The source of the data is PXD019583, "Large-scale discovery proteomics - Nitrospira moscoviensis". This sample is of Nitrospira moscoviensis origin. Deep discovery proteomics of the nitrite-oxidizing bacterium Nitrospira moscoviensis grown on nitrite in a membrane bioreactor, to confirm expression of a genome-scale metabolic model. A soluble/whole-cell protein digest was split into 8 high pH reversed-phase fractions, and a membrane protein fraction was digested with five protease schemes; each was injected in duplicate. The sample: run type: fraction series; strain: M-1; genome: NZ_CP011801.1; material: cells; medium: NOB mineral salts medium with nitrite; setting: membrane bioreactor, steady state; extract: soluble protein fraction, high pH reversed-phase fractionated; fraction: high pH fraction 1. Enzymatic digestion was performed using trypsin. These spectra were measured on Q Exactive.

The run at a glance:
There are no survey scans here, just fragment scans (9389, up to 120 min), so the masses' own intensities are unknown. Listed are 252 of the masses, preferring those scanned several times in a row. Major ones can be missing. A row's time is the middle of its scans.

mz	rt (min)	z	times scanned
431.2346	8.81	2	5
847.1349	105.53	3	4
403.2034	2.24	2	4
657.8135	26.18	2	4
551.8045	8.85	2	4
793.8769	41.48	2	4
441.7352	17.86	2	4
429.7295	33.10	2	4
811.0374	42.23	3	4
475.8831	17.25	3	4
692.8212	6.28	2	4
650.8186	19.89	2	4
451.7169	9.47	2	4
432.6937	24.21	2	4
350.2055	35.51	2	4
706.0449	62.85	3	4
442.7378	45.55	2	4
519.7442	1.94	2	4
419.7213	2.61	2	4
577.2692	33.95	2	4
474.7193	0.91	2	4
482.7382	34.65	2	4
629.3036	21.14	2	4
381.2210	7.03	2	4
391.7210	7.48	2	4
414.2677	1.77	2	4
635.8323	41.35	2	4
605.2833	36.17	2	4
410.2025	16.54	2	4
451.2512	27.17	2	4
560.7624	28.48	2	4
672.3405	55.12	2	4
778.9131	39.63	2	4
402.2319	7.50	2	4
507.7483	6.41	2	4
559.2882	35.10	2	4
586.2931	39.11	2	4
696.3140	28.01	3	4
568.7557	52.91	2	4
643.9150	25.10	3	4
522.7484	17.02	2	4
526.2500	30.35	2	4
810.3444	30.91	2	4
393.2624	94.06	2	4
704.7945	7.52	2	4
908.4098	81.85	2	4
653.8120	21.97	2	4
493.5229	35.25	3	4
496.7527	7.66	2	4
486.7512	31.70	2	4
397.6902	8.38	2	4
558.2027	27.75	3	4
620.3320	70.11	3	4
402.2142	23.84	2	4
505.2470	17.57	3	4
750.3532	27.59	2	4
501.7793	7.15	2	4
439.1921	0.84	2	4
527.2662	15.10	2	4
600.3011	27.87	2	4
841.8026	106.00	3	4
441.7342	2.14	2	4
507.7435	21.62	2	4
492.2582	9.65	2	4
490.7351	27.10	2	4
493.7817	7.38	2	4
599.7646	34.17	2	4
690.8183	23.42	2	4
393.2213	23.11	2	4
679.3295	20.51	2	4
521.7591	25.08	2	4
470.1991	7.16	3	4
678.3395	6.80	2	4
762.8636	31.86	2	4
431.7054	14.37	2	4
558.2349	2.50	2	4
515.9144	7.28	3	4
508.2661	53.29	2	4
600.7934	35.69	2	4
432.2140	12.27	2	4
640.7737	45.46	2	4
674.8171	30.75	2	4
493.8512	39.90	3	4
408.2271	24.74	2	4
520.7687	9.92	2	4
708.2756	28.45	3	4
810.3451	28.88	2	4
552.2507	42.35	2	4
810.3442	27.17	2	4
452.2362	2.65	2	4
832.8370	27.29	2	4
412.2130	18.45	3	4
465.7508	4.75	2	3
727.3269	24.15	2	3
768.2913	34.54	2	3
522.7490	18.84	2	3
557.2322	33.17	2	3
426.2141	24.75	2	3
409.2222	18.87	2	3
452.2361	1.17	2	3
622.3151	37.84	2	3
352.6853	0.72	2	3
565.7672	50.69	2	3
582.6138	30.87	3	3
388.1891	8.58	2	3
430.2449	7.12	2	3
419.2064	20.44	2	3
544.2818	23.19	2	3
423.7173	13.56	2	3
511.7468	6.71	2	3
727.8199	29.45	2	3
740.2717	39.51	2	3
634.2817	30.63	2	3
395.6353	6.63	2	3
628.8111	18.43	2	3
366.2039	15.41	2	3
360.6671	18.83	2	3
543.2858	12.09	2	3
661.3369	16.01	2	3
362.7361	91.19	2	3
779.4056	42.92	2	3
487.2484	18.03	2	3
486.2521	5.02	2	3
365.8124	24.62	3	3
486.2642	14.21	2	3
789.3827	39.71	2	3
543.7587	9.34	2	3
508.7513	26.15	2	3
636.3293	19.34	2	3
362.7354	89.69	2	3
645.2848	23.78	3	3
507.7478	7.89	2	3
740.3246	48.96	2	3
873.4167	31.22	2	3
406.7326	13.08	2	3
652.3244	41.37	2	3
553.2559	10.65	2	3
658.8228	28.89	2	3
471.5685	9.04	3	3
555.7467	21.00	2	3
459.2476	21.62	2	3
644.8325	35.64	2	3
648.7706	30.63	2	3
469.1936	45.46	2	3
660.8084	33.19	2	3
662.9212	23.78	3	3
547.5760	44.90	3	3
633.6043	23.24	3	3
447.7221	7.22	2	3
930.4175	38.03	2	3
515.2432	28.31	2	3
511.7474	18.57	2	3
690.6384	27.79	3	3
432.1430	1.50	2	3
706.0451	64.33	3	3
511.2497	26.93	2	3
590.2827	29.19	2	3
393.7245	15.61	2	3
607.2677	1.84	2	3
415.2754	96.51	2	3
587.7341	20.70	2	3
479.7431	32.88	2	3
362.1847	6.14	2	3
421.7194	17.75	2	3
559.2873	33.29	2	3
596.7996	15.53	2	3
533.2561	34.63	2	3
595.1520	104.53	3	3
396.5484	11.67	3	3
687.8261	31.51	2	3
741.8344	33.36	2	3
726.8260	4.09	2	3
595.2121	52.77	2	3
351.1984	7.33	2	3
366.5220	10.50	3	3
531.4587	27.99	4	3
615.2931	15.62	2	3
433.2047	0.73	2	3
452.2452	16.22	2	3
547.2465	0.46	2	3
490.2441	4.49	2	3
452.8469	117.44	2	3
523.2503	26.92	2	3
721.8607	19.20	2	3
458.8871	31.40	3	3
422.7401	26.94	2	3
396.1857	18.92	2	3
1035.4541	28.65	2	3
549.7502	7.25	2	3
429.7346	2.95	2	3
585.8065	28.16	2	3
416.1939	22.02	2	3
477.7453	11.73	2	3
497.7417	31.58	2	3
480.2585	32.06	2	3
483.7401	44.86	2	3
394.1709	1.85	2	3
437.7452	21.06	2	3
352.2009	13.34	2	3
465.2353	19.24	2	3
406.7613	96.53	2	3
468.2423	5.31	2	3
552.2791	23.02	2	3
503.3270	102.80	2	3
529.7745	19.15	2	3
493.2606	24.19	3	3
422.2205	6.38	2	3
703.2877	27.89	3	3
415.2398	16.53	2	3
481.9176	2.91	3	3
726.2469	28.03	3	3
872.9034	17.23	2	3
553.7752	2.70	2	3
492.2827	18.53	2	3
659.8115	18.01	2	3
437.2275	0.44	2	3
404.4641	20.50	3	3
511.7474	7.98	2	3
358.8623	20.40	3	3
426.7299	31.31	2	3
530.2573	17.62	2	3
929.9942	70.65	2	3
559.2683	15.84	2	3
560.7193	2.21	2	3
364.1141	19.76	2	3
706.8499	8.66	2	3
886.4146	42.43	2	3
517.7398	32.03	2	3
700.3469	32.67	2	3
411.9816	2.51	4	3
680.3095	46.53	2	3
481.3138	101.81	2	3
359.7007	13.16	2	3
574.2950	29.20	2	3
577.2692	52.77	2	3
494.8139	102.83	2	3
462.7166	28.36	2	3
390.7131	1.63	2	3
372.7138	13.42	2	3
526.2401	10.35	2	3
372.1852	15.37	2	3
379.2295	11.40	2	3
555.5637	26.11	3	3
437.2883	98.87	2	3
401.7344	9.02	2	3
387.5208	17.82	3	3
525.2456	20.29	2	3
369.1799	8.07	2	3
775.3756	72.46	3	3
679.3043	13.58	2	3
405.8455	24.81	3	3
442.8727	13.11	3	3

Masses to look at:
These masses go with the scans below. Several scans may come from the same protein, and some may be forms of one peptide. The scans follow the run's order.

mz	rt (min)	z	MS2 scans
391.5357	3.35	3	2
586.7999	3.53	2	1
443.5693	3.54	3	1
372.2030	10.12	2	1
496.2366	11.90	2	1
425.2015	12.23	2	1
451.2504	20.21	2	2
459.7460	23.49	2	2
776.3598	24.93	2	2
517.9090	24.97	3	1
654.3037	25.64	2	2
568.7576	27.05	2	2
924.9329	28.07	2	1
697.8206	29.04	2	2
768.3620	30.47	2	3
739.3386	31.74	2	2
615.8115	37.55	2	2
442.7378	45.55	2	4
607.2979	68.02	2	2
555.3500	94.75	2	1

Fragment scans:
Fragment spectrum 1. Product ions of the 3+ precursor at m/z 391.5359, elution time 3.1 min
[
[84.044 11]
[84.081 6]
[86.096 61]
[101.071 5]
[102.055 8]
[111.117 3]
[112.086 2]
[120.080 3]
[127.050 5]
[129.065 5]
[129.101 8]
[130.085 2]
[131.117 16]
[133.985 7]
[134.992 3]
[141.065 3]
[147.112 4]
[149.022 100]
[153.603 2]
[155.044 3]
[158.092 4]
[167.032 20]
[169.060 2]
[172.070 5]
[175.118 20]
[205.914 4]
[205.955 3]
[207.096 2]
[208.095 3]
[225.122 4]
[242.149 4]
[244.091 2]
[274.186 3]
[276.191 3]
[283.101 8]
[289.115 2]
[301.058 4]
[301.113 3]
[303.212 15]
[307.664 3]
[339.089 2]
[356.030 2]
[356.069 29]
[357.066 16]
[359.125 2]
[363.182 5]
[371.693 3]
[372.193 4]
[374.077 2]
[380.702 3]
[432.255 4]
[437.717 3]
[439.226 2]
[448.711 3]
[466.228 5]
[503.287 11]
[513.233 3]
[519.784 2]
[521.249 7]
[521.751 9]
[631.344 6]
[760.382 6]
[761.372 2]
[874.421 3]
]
Peak identities: [(86.096, "imm L/I"), (175.118, "y1"), (303.212, "y2"), (84.044, "imm E-H2O"), (503.287, "y4"), (521.751, "y9-NH3++"), (283.101, "internal GNE-H2O"), (102.055, "imm E"), (521.249, "y9-H2O++"), (84.081, "imm K-NH3"), (631.344, "y5"), (760.382, "y6"), (466.228, "y8++"), (101.071, "imm Q"), (432.255, "y3"), (242.149, "b2"), (225.122, "b2-NH3"), (158.092, "y1-NH3"), (372.193, "y6-NH3++"), (307.664, "y5-NH3++"), (371.693, "y6-H2O++"), (380.702, "y6++"), (437.717, "y7++"), (301.113, "internal GNE"), (874.421, "y7"), (112.086, "imm R-NH3")]
Best match: LQGNEQAEKR
Assignment confidence: 0.99
Source protein: Light-independent protochlorophyllide reductase subunit B-like C-terminal domain-containing protein (NITMOv2_0362, A0A0K2G763)

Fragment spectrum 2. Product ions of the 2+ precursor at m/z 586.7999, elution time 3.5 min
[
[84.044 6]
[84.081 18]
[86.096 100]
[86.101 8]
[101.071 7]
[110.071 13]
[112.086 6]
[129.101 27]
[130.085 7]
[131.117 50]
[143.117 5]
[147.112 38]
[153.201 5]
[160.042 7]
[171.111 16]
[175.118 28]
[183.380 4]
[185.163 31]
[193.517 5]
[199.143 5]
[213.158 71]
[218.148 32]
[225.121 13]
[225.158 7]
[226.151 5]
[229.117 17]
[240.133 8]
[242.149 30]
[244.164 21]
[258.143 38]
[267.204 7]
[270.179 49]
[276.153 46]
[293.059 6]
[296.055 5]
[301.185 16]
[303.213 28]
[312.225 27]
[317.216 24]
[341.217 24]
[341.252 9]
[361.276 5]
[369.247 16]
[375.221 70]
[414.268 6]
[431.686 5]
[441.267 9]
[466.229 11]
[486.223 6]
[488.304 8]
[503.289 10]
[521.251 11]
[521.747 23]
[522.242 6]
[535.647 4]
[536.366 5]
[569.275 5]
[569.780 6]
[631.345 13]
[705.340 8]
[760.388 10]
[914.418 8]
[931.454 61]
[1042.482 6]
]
The same neutral mass as scan 1, at another charge and at about the same time. The peaks in common include that scan's b2, y1, y2, y4, y5, y6 and y8++.
Peak identities: [(86.096, "imm L/I"), (931.454, "y8"), (242.149, "b2"), (303.213, "y2"), (175.118, "y1"), (521.747, "y9-NH3++"), (84.081, "imm K-NH3"), (225.121, "b2-NH3"), (631.345, "y5"), (521.251, "y9-H2O++"), (466.229, "y8++"), (503.289, "y4"), (760.388, "y6"), (914.418, "y8-NH3"), (101.071, "imm Q"), (112.086, "imm R-NH3"), (84.044, "imm E-H2O"), (1042.482, "y9-NH3")]
Best match: LQGNEQAEKR
Assignment confidence: 0.99
Source protein: Light-independent protochlorophyllide reductase subunit B-like C-terminal domain-containing protein (NITMOv2_0362, A0A0K2G763)

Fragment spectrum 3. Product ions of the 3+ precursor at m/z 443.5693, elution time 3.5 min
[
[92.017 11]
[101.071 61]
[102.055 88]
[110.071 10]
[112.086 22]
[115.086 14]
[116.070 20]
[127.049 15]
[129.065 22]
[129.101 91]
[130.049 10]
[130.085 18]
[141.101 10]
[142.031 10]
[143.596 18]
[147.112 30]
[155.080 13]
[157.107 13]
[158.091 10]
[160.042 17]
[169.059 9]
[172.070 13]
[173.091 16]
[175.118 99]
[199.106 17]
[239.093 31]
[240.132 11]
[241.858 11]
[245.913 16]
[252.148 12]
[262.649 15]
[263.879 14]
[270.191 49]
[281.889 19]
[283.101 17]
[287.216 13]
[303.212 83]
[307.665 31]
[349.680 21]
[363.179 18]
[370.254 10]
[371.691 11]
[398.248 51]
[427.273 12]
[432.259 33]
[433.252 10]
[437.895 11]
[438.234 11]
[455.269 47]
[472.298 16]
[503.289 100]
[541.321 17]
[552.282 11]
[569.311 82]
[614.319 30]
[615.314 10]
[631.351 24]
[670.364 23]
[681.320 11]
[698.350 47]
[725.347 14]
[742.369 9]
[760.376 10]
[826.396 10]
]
Relative to scan 1, the neutral mass is about 156.10 Da heavier. Recurring here: that scan's y1, y2, y4 and y5. Moved by the same mass: that scan's b2 to 398.248 (b3 here).
Peak identities: [(503.289, "y4"), (175.118, "y1"), (102.055, "imm E"), (303.212, "y2"), (569.311, "b5"), (101.071, "imm Q"), (398.248, "b3"), (270.191, "b2"), (455.269, "b4"), (698.350, "b6"), (307.665, "y5-NH3++"), (614.319, "y5-NH3"), (631.351, "y5"), (112.086, "imm R-NH3"), (349.680, "b6++"), (143.596, "y2-NH3++"), (541.321, "a5"), (172.070, "internal GN"), (157.107, "y1-H2O"), (252.148, "y4++"), (427.273, "a4"), (371.691, "y6-H2O++"), (438.234, "parent-NH3+++ iso1"), (437.895, "parent-NH3+++"), (681.320, "b6-NH3"), (552.282, "b5-NH3"), (370.254, "a3"), (158.091, "y1-NH3")]
Best match: RLQGNEQAEKR
Assignment confidence: 0.99
Source protein: Light-independent protochlorophyllide reductase subunit B-like C-terminal domain-containing protein (NITMOv2_0362, A0A0K2G763)

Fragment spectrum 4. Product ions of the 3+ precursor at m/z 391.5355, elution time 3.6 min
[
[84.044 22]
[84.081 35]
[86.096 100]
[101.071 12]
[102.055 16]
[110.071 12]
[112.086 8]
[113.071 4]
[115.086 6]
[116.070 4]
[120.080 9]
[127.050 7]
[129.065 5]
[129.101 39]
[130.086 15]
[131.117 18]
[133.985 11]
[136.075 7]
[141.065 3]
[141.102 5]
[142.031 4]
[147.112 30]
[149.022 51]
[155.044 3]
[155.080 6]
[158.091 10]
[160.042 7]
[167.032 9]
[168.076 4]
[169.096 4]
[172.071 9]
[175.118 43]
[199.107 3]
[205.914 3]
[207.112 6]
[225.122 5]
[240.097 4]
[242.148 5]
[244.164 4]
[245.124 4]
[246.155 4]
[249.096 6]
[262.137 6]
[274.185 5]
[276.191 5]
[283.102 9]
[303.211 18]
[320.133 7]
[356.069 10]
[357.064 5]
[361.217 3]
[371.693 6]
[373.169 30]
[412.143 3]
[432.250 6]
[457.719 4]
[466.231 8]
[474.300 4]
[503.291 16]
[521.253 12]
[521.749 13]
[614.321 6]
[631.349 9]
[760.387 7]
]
The same neutral mass as scan 2, in a different charge state and at about the same time. Shared peaks include scan 2's b2, y1, y2, y4, y5, y6 and y8++.
Peak identities: [(86.096, "imm L/I"), (175.118, "y1"), (84.081, "imm K-NH3"), (84.044, "imm E-H2O"), (303.211, "y2"), (102.055, "imm E"), (503.291, "y4"), (521.749, "y9-NH3++"), (101.071, "imm Q"), (521.253, "y9-H2O++"), (158.091, "y1-NH3"), (631.349, "y5"), (466.231, "y8++"), (112.086, "imm R-NH3"), (760.387, "y6"), (371.693, "y6-H2O++"), (432.250, "y3"), (614.321, "y5-NH3"), (225.122, "b2-NH3"), (242.148, "b2"), (457.719, "y8-NH3++")]
Best match: LQGNEQAEKR
Assignment confidence: 0.99
Source protein: Light-independent protochlorophyllide reductase subunit B-like C-terminal domain-containing protein (NITMOv2_0362, A0A0K2G763)

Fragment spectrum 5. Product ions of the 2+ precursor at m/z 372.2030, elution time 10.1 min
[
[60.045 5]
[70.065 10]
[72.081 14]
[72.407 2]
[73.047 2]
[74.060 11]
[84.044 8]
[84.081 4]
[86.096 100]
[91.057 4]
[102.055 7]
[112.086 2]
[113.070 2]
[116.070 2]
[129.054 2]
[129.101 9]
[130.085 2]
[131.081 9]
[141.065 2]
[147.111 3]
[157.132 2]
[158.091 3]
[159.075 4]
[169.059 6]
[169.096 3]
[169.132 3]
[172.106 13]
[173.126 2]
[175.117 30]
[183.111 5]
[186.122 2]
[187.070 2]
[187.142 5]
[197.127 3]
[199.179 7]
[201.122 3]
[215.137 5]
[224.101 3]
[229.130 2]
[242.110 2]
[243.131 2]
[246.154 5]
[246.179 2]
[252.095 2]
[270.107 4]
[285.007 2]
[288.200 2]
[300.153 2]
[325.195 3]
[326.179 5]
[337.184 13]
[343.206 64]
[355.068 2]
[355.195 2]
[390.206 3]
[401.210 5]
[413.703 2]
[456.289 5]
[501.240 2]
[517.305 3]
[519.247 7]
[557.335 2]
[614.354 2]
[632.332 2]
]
Peak identities: [(86.096, "imm L/I"), (343.206, "y3"), (175.117, "y1"), (74.060, "imm T"), (70.065, "imm P"), (84.044, "imm E-H2O"), (102.055, "a1"), (169.059, "b2-H2O"), (456.289, "y4"), (246.154, "y2"), (215.137, "internal TL"), (326.179, "y3-NH3"), (187.142, "internal TL-CO"), (159.075, "a2"), (270.107, "b3-H2O"), (325.195, "y3-H2O"), (197.127, "internal TL-H2O"), (169.096, "internal PA"), (158.091, "y1-NH3"), (187.070, "b2"), (112.086, "imm R-NH3"), (557.335, "y5"), (229.130, "y2-NH3"), (614.354, "y6")]
Best match: EGTLPAR
Assignment confidence: 0.99
Source protein: Large ribosomal subunit protein bL17 (rplQ, A0A0K2GAN0)

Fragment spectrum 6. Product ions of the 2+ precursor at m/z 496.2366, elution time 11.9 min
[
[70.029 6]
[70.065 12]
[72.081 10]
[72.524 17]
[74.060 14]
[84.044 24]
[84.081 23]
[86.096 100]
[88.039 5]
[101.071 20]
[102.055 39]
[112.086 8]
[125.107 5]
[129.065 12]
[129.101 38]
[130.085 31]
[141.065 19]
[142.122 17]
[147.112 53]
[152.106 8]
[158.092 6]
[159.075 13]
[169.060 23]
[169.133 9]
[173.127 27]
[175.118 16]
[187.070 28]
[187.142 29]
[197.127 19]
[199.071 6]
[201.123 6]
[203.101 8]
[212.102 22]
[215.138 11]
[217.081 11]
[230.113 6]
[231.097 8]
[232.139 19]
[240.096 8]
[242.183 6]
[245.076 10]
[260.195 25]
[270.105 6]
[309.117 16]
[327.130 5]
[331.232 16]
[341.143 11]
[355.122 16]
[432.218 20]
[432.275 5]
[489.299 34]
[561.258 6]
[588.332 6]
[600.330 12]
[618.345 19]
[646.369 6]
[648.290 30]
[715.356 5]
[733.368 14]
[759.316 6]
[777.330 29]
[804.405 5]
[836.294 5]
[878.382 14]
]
Peak identities: [(86.096, "imm L/I"), (102.055, "imm E"), (648.290, "y6"), (777.330, "y7"), (187.142, "a2"), (84.044, "imm E-H2O"), (432.218, "y4"), (232.139, "y2"), (197.127, "b2-H2O"), (175.118, "y1"), (878.382, "y8"), (74.060, "imm T"), (215.138, "b2"), (112.086, "imm R-NH3"), (759.316, "y7-H2O"), (561.258, "y5"), (158.092, "y1-NH3")]
Best match: LTESEAEGR
Assignment confidence: 0.99
Source protein: Uncharacterized protein (NITMOv2_0005, A0A0K2G6I1)
Likely interfering peptide: EGADEGTALK (2+), giving y1 147.112, b2 187.070, y2 260.195, y3 331.232, y5 489.299, y6 618.345, y7 733.368, y8 804.405

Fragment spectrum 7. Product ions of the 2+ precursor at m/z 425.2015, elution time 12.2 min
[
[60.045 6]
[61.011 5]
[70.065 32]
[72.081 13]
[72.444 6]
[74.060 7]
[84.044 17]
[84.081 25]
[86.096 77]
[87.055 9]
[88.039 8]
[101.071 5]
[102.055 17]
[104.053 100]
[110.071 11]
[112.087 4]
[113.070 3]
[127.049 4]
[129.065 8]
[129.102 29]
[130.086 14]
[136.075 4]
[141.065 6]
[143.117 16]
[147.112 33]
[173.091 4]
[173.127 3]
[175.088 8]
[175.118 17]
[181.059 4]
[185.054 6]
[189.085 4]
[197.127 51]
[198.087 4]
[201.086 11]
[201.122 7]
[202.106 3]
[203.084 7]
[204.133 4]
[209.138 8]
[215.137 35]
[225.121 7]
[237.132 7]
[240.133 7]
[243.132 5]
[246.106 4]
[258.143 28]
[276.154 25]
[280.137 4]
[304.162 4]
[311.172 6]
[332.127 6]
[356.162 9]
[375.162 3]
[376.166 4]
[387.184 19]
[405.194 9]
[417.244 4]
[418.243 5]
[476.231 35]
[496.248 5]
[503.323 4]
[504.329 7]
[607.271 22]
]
Peak identities: [(104.053, "imm M"), (86.096, "imm L/I"), (476.231, "y4"), (215.137, "a2"), (147.112, "y1"), (129.102, "y1-H2O"), (258.143, "y2-H2O"), (276.154, "y2"), (84.081, "imm K-NH3"), (607.271, "y5"), (387.184, "y3-H2O"), (84.044, "imm E-H2O"), (102.055, "a1"), (130.086, "y1-NH3"), (201.086, "internal AE"), (356.162, "b3-H2O"), (405.194, "y3"), (175.088, "internal MA-CO"), (203.084, "internal MA"), (225.121, "b2-H2O"), (332.127, "internal MAE"), (243.132, "b2"), (173.091, "internal AE-CO")]
Best match: ELMAEEK
Assignment confidence: 0.90
Source protein: Iron-sulfur cluster insertion protein ErpA 2 (erpA, A0A0K2GHP6)

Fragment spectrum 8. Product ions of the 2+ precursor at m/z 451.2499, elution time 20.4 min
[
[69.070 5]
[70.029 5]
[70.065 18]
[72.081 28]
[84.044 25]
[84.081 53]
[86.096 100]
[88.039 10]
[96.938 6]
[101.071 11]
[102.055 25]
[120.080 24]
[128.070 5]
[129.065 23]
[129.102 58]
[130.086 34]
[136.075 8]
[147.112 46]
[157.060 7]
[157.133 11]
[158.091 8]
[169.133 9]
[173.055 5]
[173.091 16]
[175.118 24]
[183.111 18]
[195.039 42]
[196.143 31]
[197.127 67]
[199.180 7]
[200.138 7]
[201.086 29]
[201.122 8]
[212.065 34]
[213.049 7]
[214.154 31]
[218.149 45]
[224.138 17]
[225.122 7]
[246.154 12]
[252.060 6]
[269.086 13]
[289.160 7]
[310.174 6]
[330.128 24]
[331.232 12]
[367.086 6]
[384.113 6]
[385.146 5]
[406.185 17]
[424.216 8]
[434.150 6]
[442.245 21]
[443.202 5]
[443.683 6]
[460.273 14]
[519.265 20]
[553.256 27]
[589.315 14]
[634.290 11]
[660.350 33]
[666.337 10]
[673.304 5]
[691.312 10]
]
Peak identities: [(86.096, "imm L/I"), (129.102, "y1-H2O"), (84.081, "imm K-NH3"), (147.112, "y1"), (218.149, "y2"), (130.086, "y1-NH3"), (660.350, "y6"), (214.154, "a2"), (553.256, "b5-H2O"), (102.055, "imm E"), (84.044, "imm E-H2O"), (330.128, "internal AEE"), (442.245, "parent-H2O++"), (224.138, "b2-H2O"), (460.273, "y4"), (589.315, "y5"), (331.232, "y3"), (101.071, "a1"), (666.337, "b6-H2O"), (201.122, "y2-NH3"), (424.216, "b4-H2O"), (200.138, "y2-H2O"), (225.122, "b2-NH3")]
Best match: QIAEEIAK
Assignment confidence: 0.99
Source protein: Light-independent protochlorophyllide reductase subunit B-like C-terminal domain-containing protein (NITMOv2_0362, A0A0K2G763)

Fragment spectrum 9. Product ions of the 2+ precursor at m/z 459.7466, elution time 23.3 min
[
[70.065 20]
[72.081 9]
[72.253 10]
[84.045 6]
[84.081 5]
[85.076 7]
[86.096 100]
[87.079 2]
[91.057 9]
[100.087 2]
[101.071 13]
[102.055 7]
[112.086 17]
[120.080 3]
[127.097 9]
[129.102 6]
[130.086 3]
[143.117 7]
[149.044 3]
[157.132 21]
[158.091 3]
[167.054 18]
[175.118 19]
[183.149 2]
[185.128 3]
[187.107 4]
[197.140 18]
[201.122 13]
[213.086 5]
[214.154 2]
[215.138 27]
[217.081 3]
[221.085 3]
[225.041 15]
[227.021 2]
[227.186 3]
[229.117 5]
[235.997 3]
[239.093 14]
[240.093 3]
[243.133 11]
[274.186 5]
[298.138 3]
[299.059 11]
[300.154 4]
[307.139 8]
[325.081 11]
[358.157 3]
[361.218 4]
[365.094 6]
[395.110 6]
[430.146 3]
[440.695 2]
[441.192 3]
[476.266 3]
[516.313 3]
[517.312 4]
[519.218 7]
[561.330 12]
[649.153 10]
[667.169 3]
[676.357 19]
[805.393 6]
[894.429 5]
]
Peak identities: [(86.096, "imm L/I"), (215.138, "a2"), (676.357, "y6"), (175.118, "y1"), (112.086, "imm R-NH3"), (561.330, "y5"), (243.133, "b2"), (72.081, "imm V"), (102.055, "imm E"), (805.393, "y7"), (84.045, "imm E-H2O"), (274.186, "y2"), (361.218, "y3"), (158.091, "y1-NH3"), (441.192, "b4-H2O"), (358.157, "b3")]
Best match: LEDTVSVR
Assignment confidence: 0.99
Source protein: 4-diphosphocytidyl-2-C-methyl-D-erythritol kinase (ispE, A0A0K2G7X7)

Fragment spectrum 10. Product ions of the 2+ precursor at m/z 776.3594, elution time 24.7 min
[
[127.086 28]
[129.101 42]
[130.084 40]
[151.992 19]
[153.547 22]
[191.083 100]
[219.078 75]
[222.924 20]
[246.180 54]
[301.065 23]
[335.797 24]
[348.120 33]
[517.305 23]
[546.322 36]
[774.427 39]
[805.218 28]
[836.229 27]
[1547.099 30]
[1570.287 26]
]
Peak identities: [(191.083, "a2"), (219.078, "b2"), (246.180, "y2"), (129.101, "y1-H2O"), (130.084, "y1-NH3"), (774.427, "y7"), (546.322, "y5"), (348.120, "b3")]
Best match: M(ox)AEDDTVIDKGDVK
Assignment confidence: 0.90
Source protein: Iron-sulfur cluster insertion protein ErpA 2 (erpA, A0A0K2GHP6)

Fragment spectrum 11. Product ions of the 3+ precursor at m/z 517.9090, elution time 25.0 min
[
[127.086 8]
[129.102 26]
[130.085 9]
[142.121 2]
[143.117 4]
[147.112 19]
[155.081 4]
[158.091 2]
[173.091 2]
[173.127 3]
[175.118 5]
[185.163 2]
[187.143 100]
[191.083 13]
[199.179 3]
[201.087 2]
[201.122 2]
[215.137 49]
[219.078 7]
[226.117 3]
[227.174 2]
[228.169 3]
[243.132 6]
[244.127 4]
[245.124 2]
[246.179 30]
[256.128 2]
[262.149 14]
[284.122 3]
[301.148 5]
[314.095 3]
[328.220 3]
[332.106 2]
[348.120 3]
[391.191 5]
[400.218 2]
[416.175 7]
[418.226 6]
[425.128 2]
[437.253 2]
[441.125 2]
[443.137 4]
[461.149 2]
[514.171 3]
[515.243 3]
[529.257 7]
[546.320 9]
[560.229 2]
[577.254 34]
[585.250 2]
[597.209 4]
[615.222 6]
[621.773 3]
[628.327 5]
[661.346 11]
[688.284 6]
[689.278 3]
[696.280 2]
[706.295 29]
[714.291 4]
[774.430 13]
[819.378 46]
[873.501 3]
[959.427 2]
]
Same neutral mass as scan 10, at another charge and at about the same time. Shared peaks include that scan's b2, b3, y2, y5 and y7.
Peak identities: [(246.179, "y2"), (129.102, "y1-H2O"), (147.112, "y1"), (191.083, "a2"), (774.430, "y7"), (661.346, "y6"), (130.085, "y1-NH3"), (546.320, "y5"), (416.175, "internal DKGD"), (219.078, "b2"), (615.222, "b6-CH4SO"), (418.226, "y4"), (301.148, "internal DKG"), (714.291, "b7-CH4SO"), (155.081, "b2-CH4SO"), (228.169, "y2-H2O"), (284.122, "b3-CH4SO"), (348.120, "b3"), (514.171, "b5-CH4SO"), (873.501, "y8"), (314.095, "internal DDT-H2O"), (437.253, "y8++"), (332.106, "internal DDT"), (400.218, "y4-H2O"), (461.149, "internal EDDT")]
Best match: M(ox)AEDDTVIDKGDVK
Assignment confidence: 0.99
Source protein: Iron-sulfur cluster insertion protein ErpA 2 (erpA, A0A0K2GHP6)
Likely interfering peptide: TLLEGEESR (2+), giving y1 175.118, b2 215.137, y2 262.149, b3 328.220, y3 391.191, y5 577.254, y6 706.295, y7 819.378

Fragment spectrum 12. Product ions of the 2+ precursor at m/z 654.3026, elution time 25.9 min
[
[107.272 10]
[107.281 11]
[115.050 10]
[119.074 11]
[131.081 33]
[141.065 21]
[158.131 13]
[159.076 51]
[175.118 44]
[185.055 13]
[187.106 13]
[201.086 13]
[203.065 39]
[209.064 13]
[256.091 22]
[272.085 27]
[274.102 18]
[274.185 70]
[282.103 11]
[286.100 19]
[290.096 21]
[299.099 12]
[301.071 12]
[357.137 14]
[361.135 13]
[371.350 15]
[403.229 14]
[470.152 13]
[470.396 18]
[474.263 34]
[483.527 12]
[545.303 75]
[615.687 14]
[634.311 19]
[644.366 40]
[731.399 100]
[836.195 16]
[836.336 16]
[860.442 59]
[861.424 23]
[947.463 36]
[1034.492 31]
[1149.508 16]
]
Peak identities: [(731.399, "y7"), (545.303, "y5"), (274.185, "y2"), (860.442, "y8"), (159.076, "b2"), (175.118, "y1"), (644.366, "y6"), (203.065, "internal SD"), (947.463, "y9"), (474.263, "y4"), (131.081, "a2"), (1034.492, "y10"), (272.085, "internal SDS-H2O"), (256.091, "b3-H2O"), (141.065, "b2-H2O"), (290.096, "internal SDS"), (274.102, "b3"), (403.229, "y3"), (187.106, "internal SV"), (185.055, "internal SD-H2O"), (361.135, "b4"), (201.086, "internal AE")]
Best match: ASDSSESVAAEVR
Assignment confidence: 0.99
Source protein: Light-independent protochlorophyllide reductase subunit B-like C-terminal domain-containing protein (NITMOv2_0362, A0A0K2G763)

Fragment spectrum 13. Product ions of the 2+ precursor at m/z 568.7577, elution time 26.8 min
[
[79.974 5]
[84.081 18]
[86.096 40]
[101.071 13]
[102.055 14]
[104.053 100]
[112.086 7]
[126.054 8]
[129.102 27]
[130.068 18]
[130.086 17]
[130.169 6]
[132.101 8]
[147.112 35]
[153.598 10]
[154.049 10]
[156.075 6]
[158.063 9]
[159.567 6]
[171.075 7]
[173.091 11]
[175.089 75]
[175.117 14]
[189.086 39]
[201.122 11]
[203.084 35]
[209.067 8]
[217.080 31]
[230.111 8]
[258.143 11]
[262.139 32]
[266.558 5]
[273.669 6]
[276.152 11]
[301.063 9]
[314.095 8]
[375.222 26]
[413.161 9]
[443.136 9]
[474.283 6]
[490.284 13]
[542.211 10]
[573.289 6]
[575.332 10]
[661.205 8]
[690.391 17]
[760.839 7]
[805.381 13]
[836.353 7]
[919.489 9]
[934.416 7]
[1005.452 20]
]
Peak identities: [(104.053, "imm M"), (175.089, "a2"), (86.096, "imm L/I"), (189.086, "internal DT-CO"), (147.112, "y1"), (203.084, "b2"), (262.139, "y2"), (217.080, "internal DT"), (129.102, "y1-H2O"), (375.222, "y3"), (84.081, "imm K-NH3"), (130.086, "y1-NH3"), (102.055, "imm E"), (805.381, "y7"), (201.122, "internal TV"), (575.332, "y5"), (474.283, "y4")]
Best match: MAEDDTVIDK
Assignment confidence: 0.99
Source protein: Iron-sulfur cluster insertion protein ErpA 2 (erpA, A0A0K2GHP6)

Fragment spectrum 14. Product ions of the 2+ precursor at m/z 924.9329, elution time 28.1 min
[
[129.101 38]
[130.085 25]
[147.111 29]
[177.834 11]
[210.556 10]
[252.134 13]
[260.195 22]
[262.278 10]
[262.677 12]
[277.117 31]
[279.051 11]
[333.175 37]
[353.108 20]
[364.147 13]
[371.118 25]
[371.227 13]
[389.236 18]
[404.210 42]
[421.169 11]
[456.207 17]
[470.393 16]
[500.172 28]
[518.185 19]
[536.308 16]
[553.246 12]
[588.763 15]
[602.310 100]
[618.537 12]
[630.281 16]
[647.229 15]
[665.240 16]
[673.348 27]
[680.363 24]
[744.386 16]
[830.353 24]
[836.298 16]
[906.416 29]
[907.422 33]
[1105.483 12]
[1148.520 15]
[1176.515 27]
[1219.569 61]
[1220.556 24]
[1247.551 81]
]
Peak identities: [(602.310, "y6"), (1247.551, "b11"), (1219.569, "y12"), (404.210, "y4"), (129.101, "y1-H2O"), (333.175, "y3"), (277.117, "internal EF"), (147.111, "y1"), (673.348, "y7"), (1176.515, "b10"), (130.085, "y1-NH3"), (830.353, "b7"), (456.207, "internal PTAGE"), (630.281, "b5"), (744.386, "y8"), (1148.520, "a10"), (588.763, "b10++"), (1105.483, "b9"), (553.246, "b9++")]
Best match: SQREEAEFQAAPTAGEK
Assignment confidence: 0.99
Source protein: Small ribosomal subunit protein uS2 (rpsB, A0A0K2GB56)

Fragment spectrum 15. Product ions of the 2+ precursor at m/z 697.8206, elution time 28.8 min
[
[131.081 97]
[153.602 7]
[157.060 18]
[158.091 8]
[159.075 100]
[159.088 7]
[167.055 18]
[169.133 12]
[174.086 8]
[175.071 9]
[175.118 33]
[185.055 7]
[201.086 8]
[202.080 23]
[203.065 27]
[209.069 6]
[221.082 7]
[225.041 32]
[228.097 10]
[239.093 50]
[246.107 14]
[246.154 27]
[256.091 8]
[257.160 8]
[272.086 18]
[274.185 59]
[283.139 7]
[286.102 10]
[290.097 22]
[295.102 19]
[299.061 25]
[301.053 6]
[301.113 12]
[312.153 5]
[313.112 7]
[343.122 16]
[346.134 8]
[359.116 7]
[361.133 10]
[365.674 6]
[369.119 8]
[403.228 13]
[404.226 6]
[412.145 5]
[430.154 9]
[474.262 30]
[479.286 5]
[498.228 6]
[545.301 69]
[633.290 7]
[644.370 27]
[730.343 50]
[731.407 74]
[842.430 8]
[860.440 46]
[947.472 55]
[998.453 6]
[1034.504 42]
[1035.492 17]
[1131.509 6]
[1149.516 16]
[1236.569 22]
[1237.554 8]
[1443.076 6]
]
Against scan 12, this peptide measures about 87.04 Da heavier. The peaks in common include scan 12's y3, y4, y5, y6, y7, y8, y9 and y10. Shifted by that mass: that scan's b2 to 246.107 (b3 here), b3 to 361.133 (b4 here).
Peak identities: [(159.075, "b2"), (131.081, "a2"), (731.407, "y7"), (545.301, "y5"), (274.185, "y2"), (947.472, "y9"), (860.440, "y8"), (1034.504, "y10"), (175.118, "y1"), (474.262, "y4"), (644.370, "y6"), (203.065, "internal SD"), (1236.569, "y12"), (290.097, "internal SDS"), (157.060, "internal SS-H2O"), (272.086, "internal SDS-H2O"), (343.122, "b4-H2O"), (246.107, "b3"), (403.228, "y3"), (361.133, "b4"), (228.097, "b3-H2O"), (175.071, "internal SS"), (430.154, "b5-H2O"), (201.086, "internal AE"), (158.091, "y1-NH3"), (257.160, "y2-NH3"), (842.430, "y8-H2O"), (185.055, "internal SD-H2O"), (1131.509, "y11-H2O")]
Best match: SASDSSESVAAEVR
Assignment confidence: 0.99
Source protein: Light-independent protochlorophyllide reductase subunit B-like C-terminal domain-containing protein (NITMOv2_0362, A0A0K2G763)

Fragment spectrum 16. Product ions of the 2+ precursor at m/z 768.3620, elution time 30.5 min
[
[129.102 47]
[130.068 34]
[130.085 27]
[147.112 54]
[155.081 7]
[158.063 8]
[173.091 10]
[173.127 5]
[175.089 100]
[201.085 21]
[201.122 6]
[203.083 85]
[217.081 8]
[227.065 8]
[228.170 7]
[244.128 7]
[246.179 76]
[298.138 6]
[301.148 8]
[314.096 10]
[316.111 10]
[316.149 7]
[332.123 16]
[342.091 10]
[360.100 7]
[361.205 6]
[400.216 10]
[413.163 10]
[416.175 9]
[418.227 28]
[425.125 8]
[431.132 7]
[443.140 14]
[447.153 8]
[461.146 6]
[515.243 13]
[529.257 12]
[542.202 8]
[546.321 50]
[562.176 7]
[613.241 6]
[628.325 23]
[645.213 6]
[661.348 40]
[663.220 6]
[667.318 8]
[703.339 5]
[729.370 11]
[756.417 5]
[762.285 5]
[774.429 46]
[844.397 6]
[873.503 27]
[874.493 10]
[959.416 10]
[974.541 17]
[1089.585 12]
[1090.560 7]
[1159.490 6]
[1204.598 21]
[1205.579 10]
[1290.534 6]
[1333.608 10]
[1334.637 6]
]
Relative to scan 10, the neutral mass is about 15.99 Da lighter. The peaks in common include that scan's y2, y5 and y7. Moved by the same mass: that scan's b2 to 203.083, b3 to 332.123.
Peak identities: [(175.089, "a2"), (203.083, "b2"), (246.179, "y2"), (147.112, "y1"), (546.321, "y5"), (129.102, "y1-H2O"), (774.429, "y7"), (661.348, "y6"), (418.227, "y4"), (873.503, "y8"), (130.085, "y1-NH3"), (1204.598, "y11"), (201.085, "internal AE"), (974.541, "y9"), (332.123, "b3"), (1089.585, "y10"), (342.091, "internal EDD-H2O"), (316.111, "internal AED"), (173.091, "internal AE-CO"), (400.216, "y4-H2O"), (416.175, "internal DKGD"), (217.081, "internal DT"), (667.318, "y12++"), (301.148, "internal DKG"), (447.153, "b4"), (360.100, "internal EDD"), (228.170, "y2-H2O"), (316.149, "internal DTV"), (244.128, "internal DK"), (562.176, "b5"), (461.146, "internal EDDT"), (201.122, "internal TV"), (645.213, "b6-H2O"), (1290.534, "b12"), (663.220, "b6"), (298.138, "internal DTV-H2O"), (361.205, "y3"), (173.127, "internal TV-CO"), (756.417, "y7-H2O"), (762.285, "b7")]
Best match: MAEDDTVIDKGDVK
Assignment confidence: 0.99
Source protein: Iron-sulfur cluster insertion protein ErpA 2 (erpA, A0A0K2GHP6)

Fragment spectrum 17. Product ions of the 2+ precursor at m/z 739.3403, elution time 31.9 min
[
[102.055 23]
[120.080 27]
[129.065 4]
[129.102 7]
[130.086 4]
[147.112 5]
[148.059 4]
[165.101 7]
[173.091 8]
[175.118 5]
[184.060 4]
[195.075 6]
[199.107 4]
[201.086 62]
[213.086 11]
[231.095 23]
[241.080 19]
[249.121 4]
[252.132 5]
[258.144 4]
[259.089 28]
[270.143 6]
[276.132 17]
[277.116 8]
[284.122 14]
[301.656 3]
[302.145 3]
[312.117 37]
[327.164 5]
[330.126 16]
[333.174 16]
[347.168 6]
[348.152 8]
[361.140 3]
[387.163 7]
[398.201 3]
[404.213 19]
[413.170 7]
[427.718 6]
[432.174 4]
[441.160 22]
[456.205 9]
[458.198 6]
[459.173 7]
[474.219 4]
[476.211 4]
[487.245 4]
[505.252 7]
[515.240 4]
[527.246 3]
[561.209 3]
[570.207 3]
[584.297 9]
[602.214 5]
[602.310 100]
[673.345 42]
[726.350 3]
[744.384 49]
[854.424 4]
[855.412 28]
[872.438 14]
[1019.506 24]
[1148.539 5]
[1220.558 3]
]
Against scan 14, the neutral mass is about 371.19 Da lighter. Shared peaks include that scan's y1, y3, y4, y6, y7 and y8. Moved by the same mass: that scan's b5 to 259.089 (b2 here), b7 to 459.173 (b4 here).
Peak identities: [(602.310, "y6"), (201.086, "internal EA"), (744.384, "y8"), (673.345, "y7"), (312.117, "b3-H2O"), (259.089, "b2"), (855.412, "y9-NH3"), (120.080, "imm F"), (1019.506, "y10"), (102.055, "a1"), (231.095, "a2"), (441.160, "b4-H2O"), (404.213, "y4"), (241.080, "b2-H2O"), (276.132, "internal FQ"), (333.174, "y3"), (330.126, "b3"), (872.438, "y9"), (456.205, "internal PTAGE"), (584.297, "y6-H2O"), (277.116, "internal EF"), (348.152, "internal AEF"), (173.091, "internal TA"), (459.173, "b4"), (129.102, "y1-H2O"), (505.252, "y5"), (270.143, "internal APT"), (347.168, "internal FQA"), (427.718, "y9-H2O++"), (147.112, "y1"), (1148.539, "y11"), (327.164, "internal PTAG"), (252.132, "internal APT-H2O"), (854.424, "y9-H2O"), (258.144, "y2-H2O"), (130.086, "y1-NH3"), (199.107, "internal PT"), (487.245, "y5-H2O"), (476.211, "internal AEFQ"), (249.121, "internal EF-CO"), (129.065, "internal AG")]
Best match: EEAEFQAAPTAGEK
Assignment confidence: 0.99
Source protein: Small ribosomal subunit protein uS2 (rpsB, A0A0K2GB56)

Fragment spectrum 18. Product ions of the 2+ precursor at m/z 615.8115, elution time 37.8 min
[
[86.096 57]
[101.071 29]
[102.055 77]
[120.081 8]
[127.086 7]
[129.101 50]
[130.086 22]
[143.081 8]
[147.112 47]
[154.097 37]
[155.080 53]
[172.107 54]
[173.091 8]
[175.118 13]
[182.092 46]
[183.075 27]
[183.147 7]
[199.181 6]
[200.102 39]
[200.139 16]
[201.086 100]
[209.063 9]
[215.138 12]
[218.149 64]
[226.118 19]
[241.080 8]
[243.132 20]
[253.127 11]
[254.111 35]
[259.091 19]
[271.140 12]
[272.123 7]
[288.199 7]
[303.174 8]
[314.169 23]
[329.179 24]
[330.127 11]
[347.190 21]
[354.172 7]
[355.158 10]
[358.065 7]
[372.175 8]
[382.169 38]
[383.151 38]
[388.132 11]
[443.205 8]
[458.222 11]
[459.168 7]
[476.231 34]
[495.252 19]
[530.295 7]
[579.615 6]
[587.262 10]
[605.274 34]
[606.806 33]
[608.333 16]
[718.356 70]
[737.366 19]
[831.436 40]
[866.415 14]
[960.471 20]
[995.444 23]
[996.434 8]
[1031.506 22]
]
Peak identities: [(201.086, "internal AE"), (102.055, "imm E"), (718.356, "y6"), (218.149, "y2"), (86.096, "imm L/I"), (172.107, "a2"), (129.101, "y1-H2O"), (147.112, "y1"), (182.092, "b2-H2O"), (831.436, "y7"), (200.102, "b2"), (382.169, "b4-H2O"), (383.151, "b4-NH3"), (254.111, "b3-NH3"), (476.231, "y4"), (605.274, "y5"), (606.806, "parent-H2O++"), (101.071, "a1"), (183.075, "b2-NH3"), (329.179, "y3-H2O"), (314.169, "internal AEI"), (130.086, "y1-NH3"), (347.190, "y3"), (243.132, "internal EI"), (960.471, "y8"), (495.252, "b5-H2O"), (259.091, "internal EE"), (200.139, "y2-H2O"), (608.333, "b6-H2O"), (866.415, "b8-H2O"), (271.140, "b3"), (215.138, "internal EI-CO"), (253.127, "b3-H2O"), (458.222, "y4-H2O"), (388.132, "internal EEE"), (330.127, "internal EEA"), (587.262, "y5-H2O"), (241.080, "internal EE-H2O"), (996.434, "b9-NH3"), (173.091, "internal AE-CO"), (372.175, "internal LEE"), (143.081, "internal AA"), (272.123, "internal AAE"), (459.168, "internal EEEA")]
Best match: QAAEILEEEAK
Assignment confidence: 0.99
Source protein: Small ribosomal subunit protein uS2 (rpsB, A0A0K2GB56)

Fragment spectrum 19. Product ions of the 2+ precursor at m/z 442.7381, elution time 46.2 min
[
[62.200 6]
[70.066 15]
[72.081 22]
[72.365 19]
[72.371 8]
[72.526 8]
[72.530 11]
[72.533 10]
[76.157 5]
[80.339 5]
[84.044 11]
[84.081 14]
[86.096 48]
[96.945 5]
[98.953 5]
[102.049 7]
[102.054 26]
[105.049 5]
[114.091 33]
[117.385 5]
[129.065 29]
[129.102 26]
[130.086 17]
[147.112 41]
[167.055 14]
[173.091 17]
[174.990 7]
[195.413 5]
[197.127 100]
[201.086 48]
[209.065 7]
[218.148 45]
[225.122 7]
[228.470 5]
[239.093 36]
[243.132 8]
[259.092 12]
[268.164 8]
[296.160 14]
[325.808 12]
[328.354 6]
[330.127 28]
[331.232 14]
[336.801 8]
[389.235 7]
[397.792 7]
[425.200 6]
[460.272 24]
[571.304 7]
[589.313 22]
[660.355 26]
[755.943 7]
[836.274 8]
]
Relative to scan 8, the neutral mass is about 17.02 Da lighter. The peaks in common include scan 8's y1, y2, y3, y4, y5 and y6.
Peak identities: [(197.127, "a2"), (86.096, "imm L/I"), (201.086, "internal AE"), (218.148, "y2"), (147.112, "y1"), (330.127, "internal AEE"), (660.355, "y6"), (102.054, "imm E"), (129.102, "y1-H2O"), (460.272, "y4"), (589.313, "y5"), (173.091, "internal AE-CO"), (130.086, "y1-NH3"), (84.081, "imm K-NH3"), (296.160, "b3"), (331.232, "y3"), (259.092, "internal EE"), (84.044, "a1"), (243.132, "internal EI"), (268.164, "a3"), (571.304, "y5-H2O"), (225.122, "b2"), (425.200, "b4")]
Best match: (pyro)-QIAEEIAK
Assignment confidence: 0.99
Source protein: Light-independent protochlorophyllide reductase subunit B-like C-terminal domain-containing protein (NITMOv2_0362, A0A0K2G763)

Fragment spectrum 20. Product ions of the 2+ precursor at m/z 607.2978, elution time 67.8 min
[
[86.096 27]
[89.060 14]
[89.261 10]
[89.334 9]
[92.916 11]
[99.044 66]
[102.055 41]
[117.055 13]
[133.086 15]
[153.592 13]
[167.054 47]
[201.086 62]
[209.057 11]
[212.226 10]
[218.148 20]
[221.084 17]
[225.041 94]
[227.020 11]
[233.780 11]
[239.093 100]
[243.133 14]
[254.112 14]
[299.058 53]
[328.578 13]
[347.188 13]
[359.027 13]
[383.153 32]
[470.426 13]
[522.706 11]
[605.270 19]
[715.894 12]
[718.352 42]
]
Against scan 18, this peptide measures about 17.03 Da lighter. Recurring here: scan 18's y2, y3, y5 and y6. Shifted by that mass: that scan's b3 to 254.112.
Peak identities: [(718.352, "y6"), (102.055, "imm E"), (383.153, "b4"), (86.096, "imm L/I"), (218.148, "y2"), (605.270, "y5"), (254.112, "b3"), (347.188, "y3")]
Best match: (pyro)-QAAEILEEEAK
Assignment confidence: 0.99
Source protein: Small ribosomal subunit protein uS2 (rpsB, A0A0K2GB56)

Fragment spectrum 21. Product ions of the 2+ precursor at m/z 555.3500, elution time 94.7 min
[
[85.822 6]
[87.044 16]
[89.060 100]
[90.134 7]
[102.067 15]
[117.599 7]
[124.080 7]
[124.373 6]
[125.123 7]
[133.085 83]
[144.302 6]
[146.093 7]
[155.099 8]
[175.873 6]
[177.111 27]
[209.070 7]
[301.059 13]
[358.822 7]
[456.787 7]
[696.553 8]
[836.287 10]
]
Peak identities: nothing assigned
Best match: no reliable match

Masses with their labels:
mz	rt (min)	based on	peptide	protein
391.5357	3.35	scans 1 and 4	LQGNEQAEKR	Light-independent protochlorophyllide reductase subunit B-like C-terminal domain-containing protein (A0A0K2G763)
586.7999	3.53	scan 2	LQGNEQAEKR	Light-independent protochlorophyllide reductase subunit B-like C-terminal domain-containing protein (A0A0K2G763)
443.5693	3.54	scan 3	RLQGNEQAEKR	Light-independent protochlorophyllide reductase subunit B-like C-terminal domain-containing protein (A0A0K2G763)
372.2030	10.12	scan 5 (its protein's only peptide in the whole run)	EGTLPAR	rplQ (rests on one peptide)
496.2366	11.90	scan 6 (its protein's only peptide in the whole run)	LTESEAEGR	Uncharacterized protein (A0A0K2G6I1) (rests on one peptide)
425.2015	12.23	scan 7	ELMAEEK	erpA
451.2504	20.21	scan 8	QIAEEIAK	Light-independent protochlorophyllide reductase subunit B-like C-terminal domain-containing protein (A0A0K2G763)
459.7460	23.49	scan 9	LEDTVSVR	ispE
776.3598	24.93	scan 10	M(ox)AEDDTVIDKGDVK	erpA
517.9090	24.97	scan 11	M(ox)AEDDTVIDKGDVK	erpA
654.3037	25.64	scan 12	ASDSSESVAAEVR	Light-independent protochlorophyllide reductase subunit B-like C-terminal domain-containing protein (A0A0K2G763)
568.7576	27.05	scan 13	MAEDDTVIDK	erpA
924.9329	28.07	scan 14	SQREEAEFQAAPTAGEK	rpsB
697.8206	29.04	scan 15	SASDSSESVAAEVR	Light-independent protochlorophyllide reductase subunit B-like C-terminal domain-containing protein (A0A0K2G763)
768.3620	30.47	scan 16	MAEDDTVIDKGDVK	erpA
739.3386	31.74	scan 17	EEAEFQAAPTAGEK	rpsB
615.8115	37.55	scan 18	QAAEILEEEAK	rpsB
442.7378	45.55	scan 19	(pyro)-QIAEEIAK	Light-independent protochlorophyllide reductase subunit B-like C-terminal domain-containing protein (A0A0K2G763)
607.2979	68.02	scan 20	(pyro)-QAAEILEEEAK	rpsB
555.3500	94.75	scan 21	unassigned	-

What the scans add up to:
- Scans 1, 2, 3, 4, 8, 12, 15 and 19: 5 peptides of Light-independent protochlorophyllide reductase subunit B-like C-terminal domain-containing protein (NITMOv2_0362, A0A0K2G763). These scans cover residues 2-15, 108-115 and 284-294 of its 333 residues.
- Scans 7, 10, 11, 13 and 16: 3 peptides of Iron-sulfur cluster insertion protein ErpA 2 (erpA, A0A0K2GHP6). These scans cover residues 14-20 and 47-60 of its 106 residues.
- Scans 14, 17, 18 and 20: 3 peptides of Small ribosomal subunit protein uS2 (rpsB, A0A0K2GB56). These scans cover residues 75-85 and 229-245 of its 257 residues.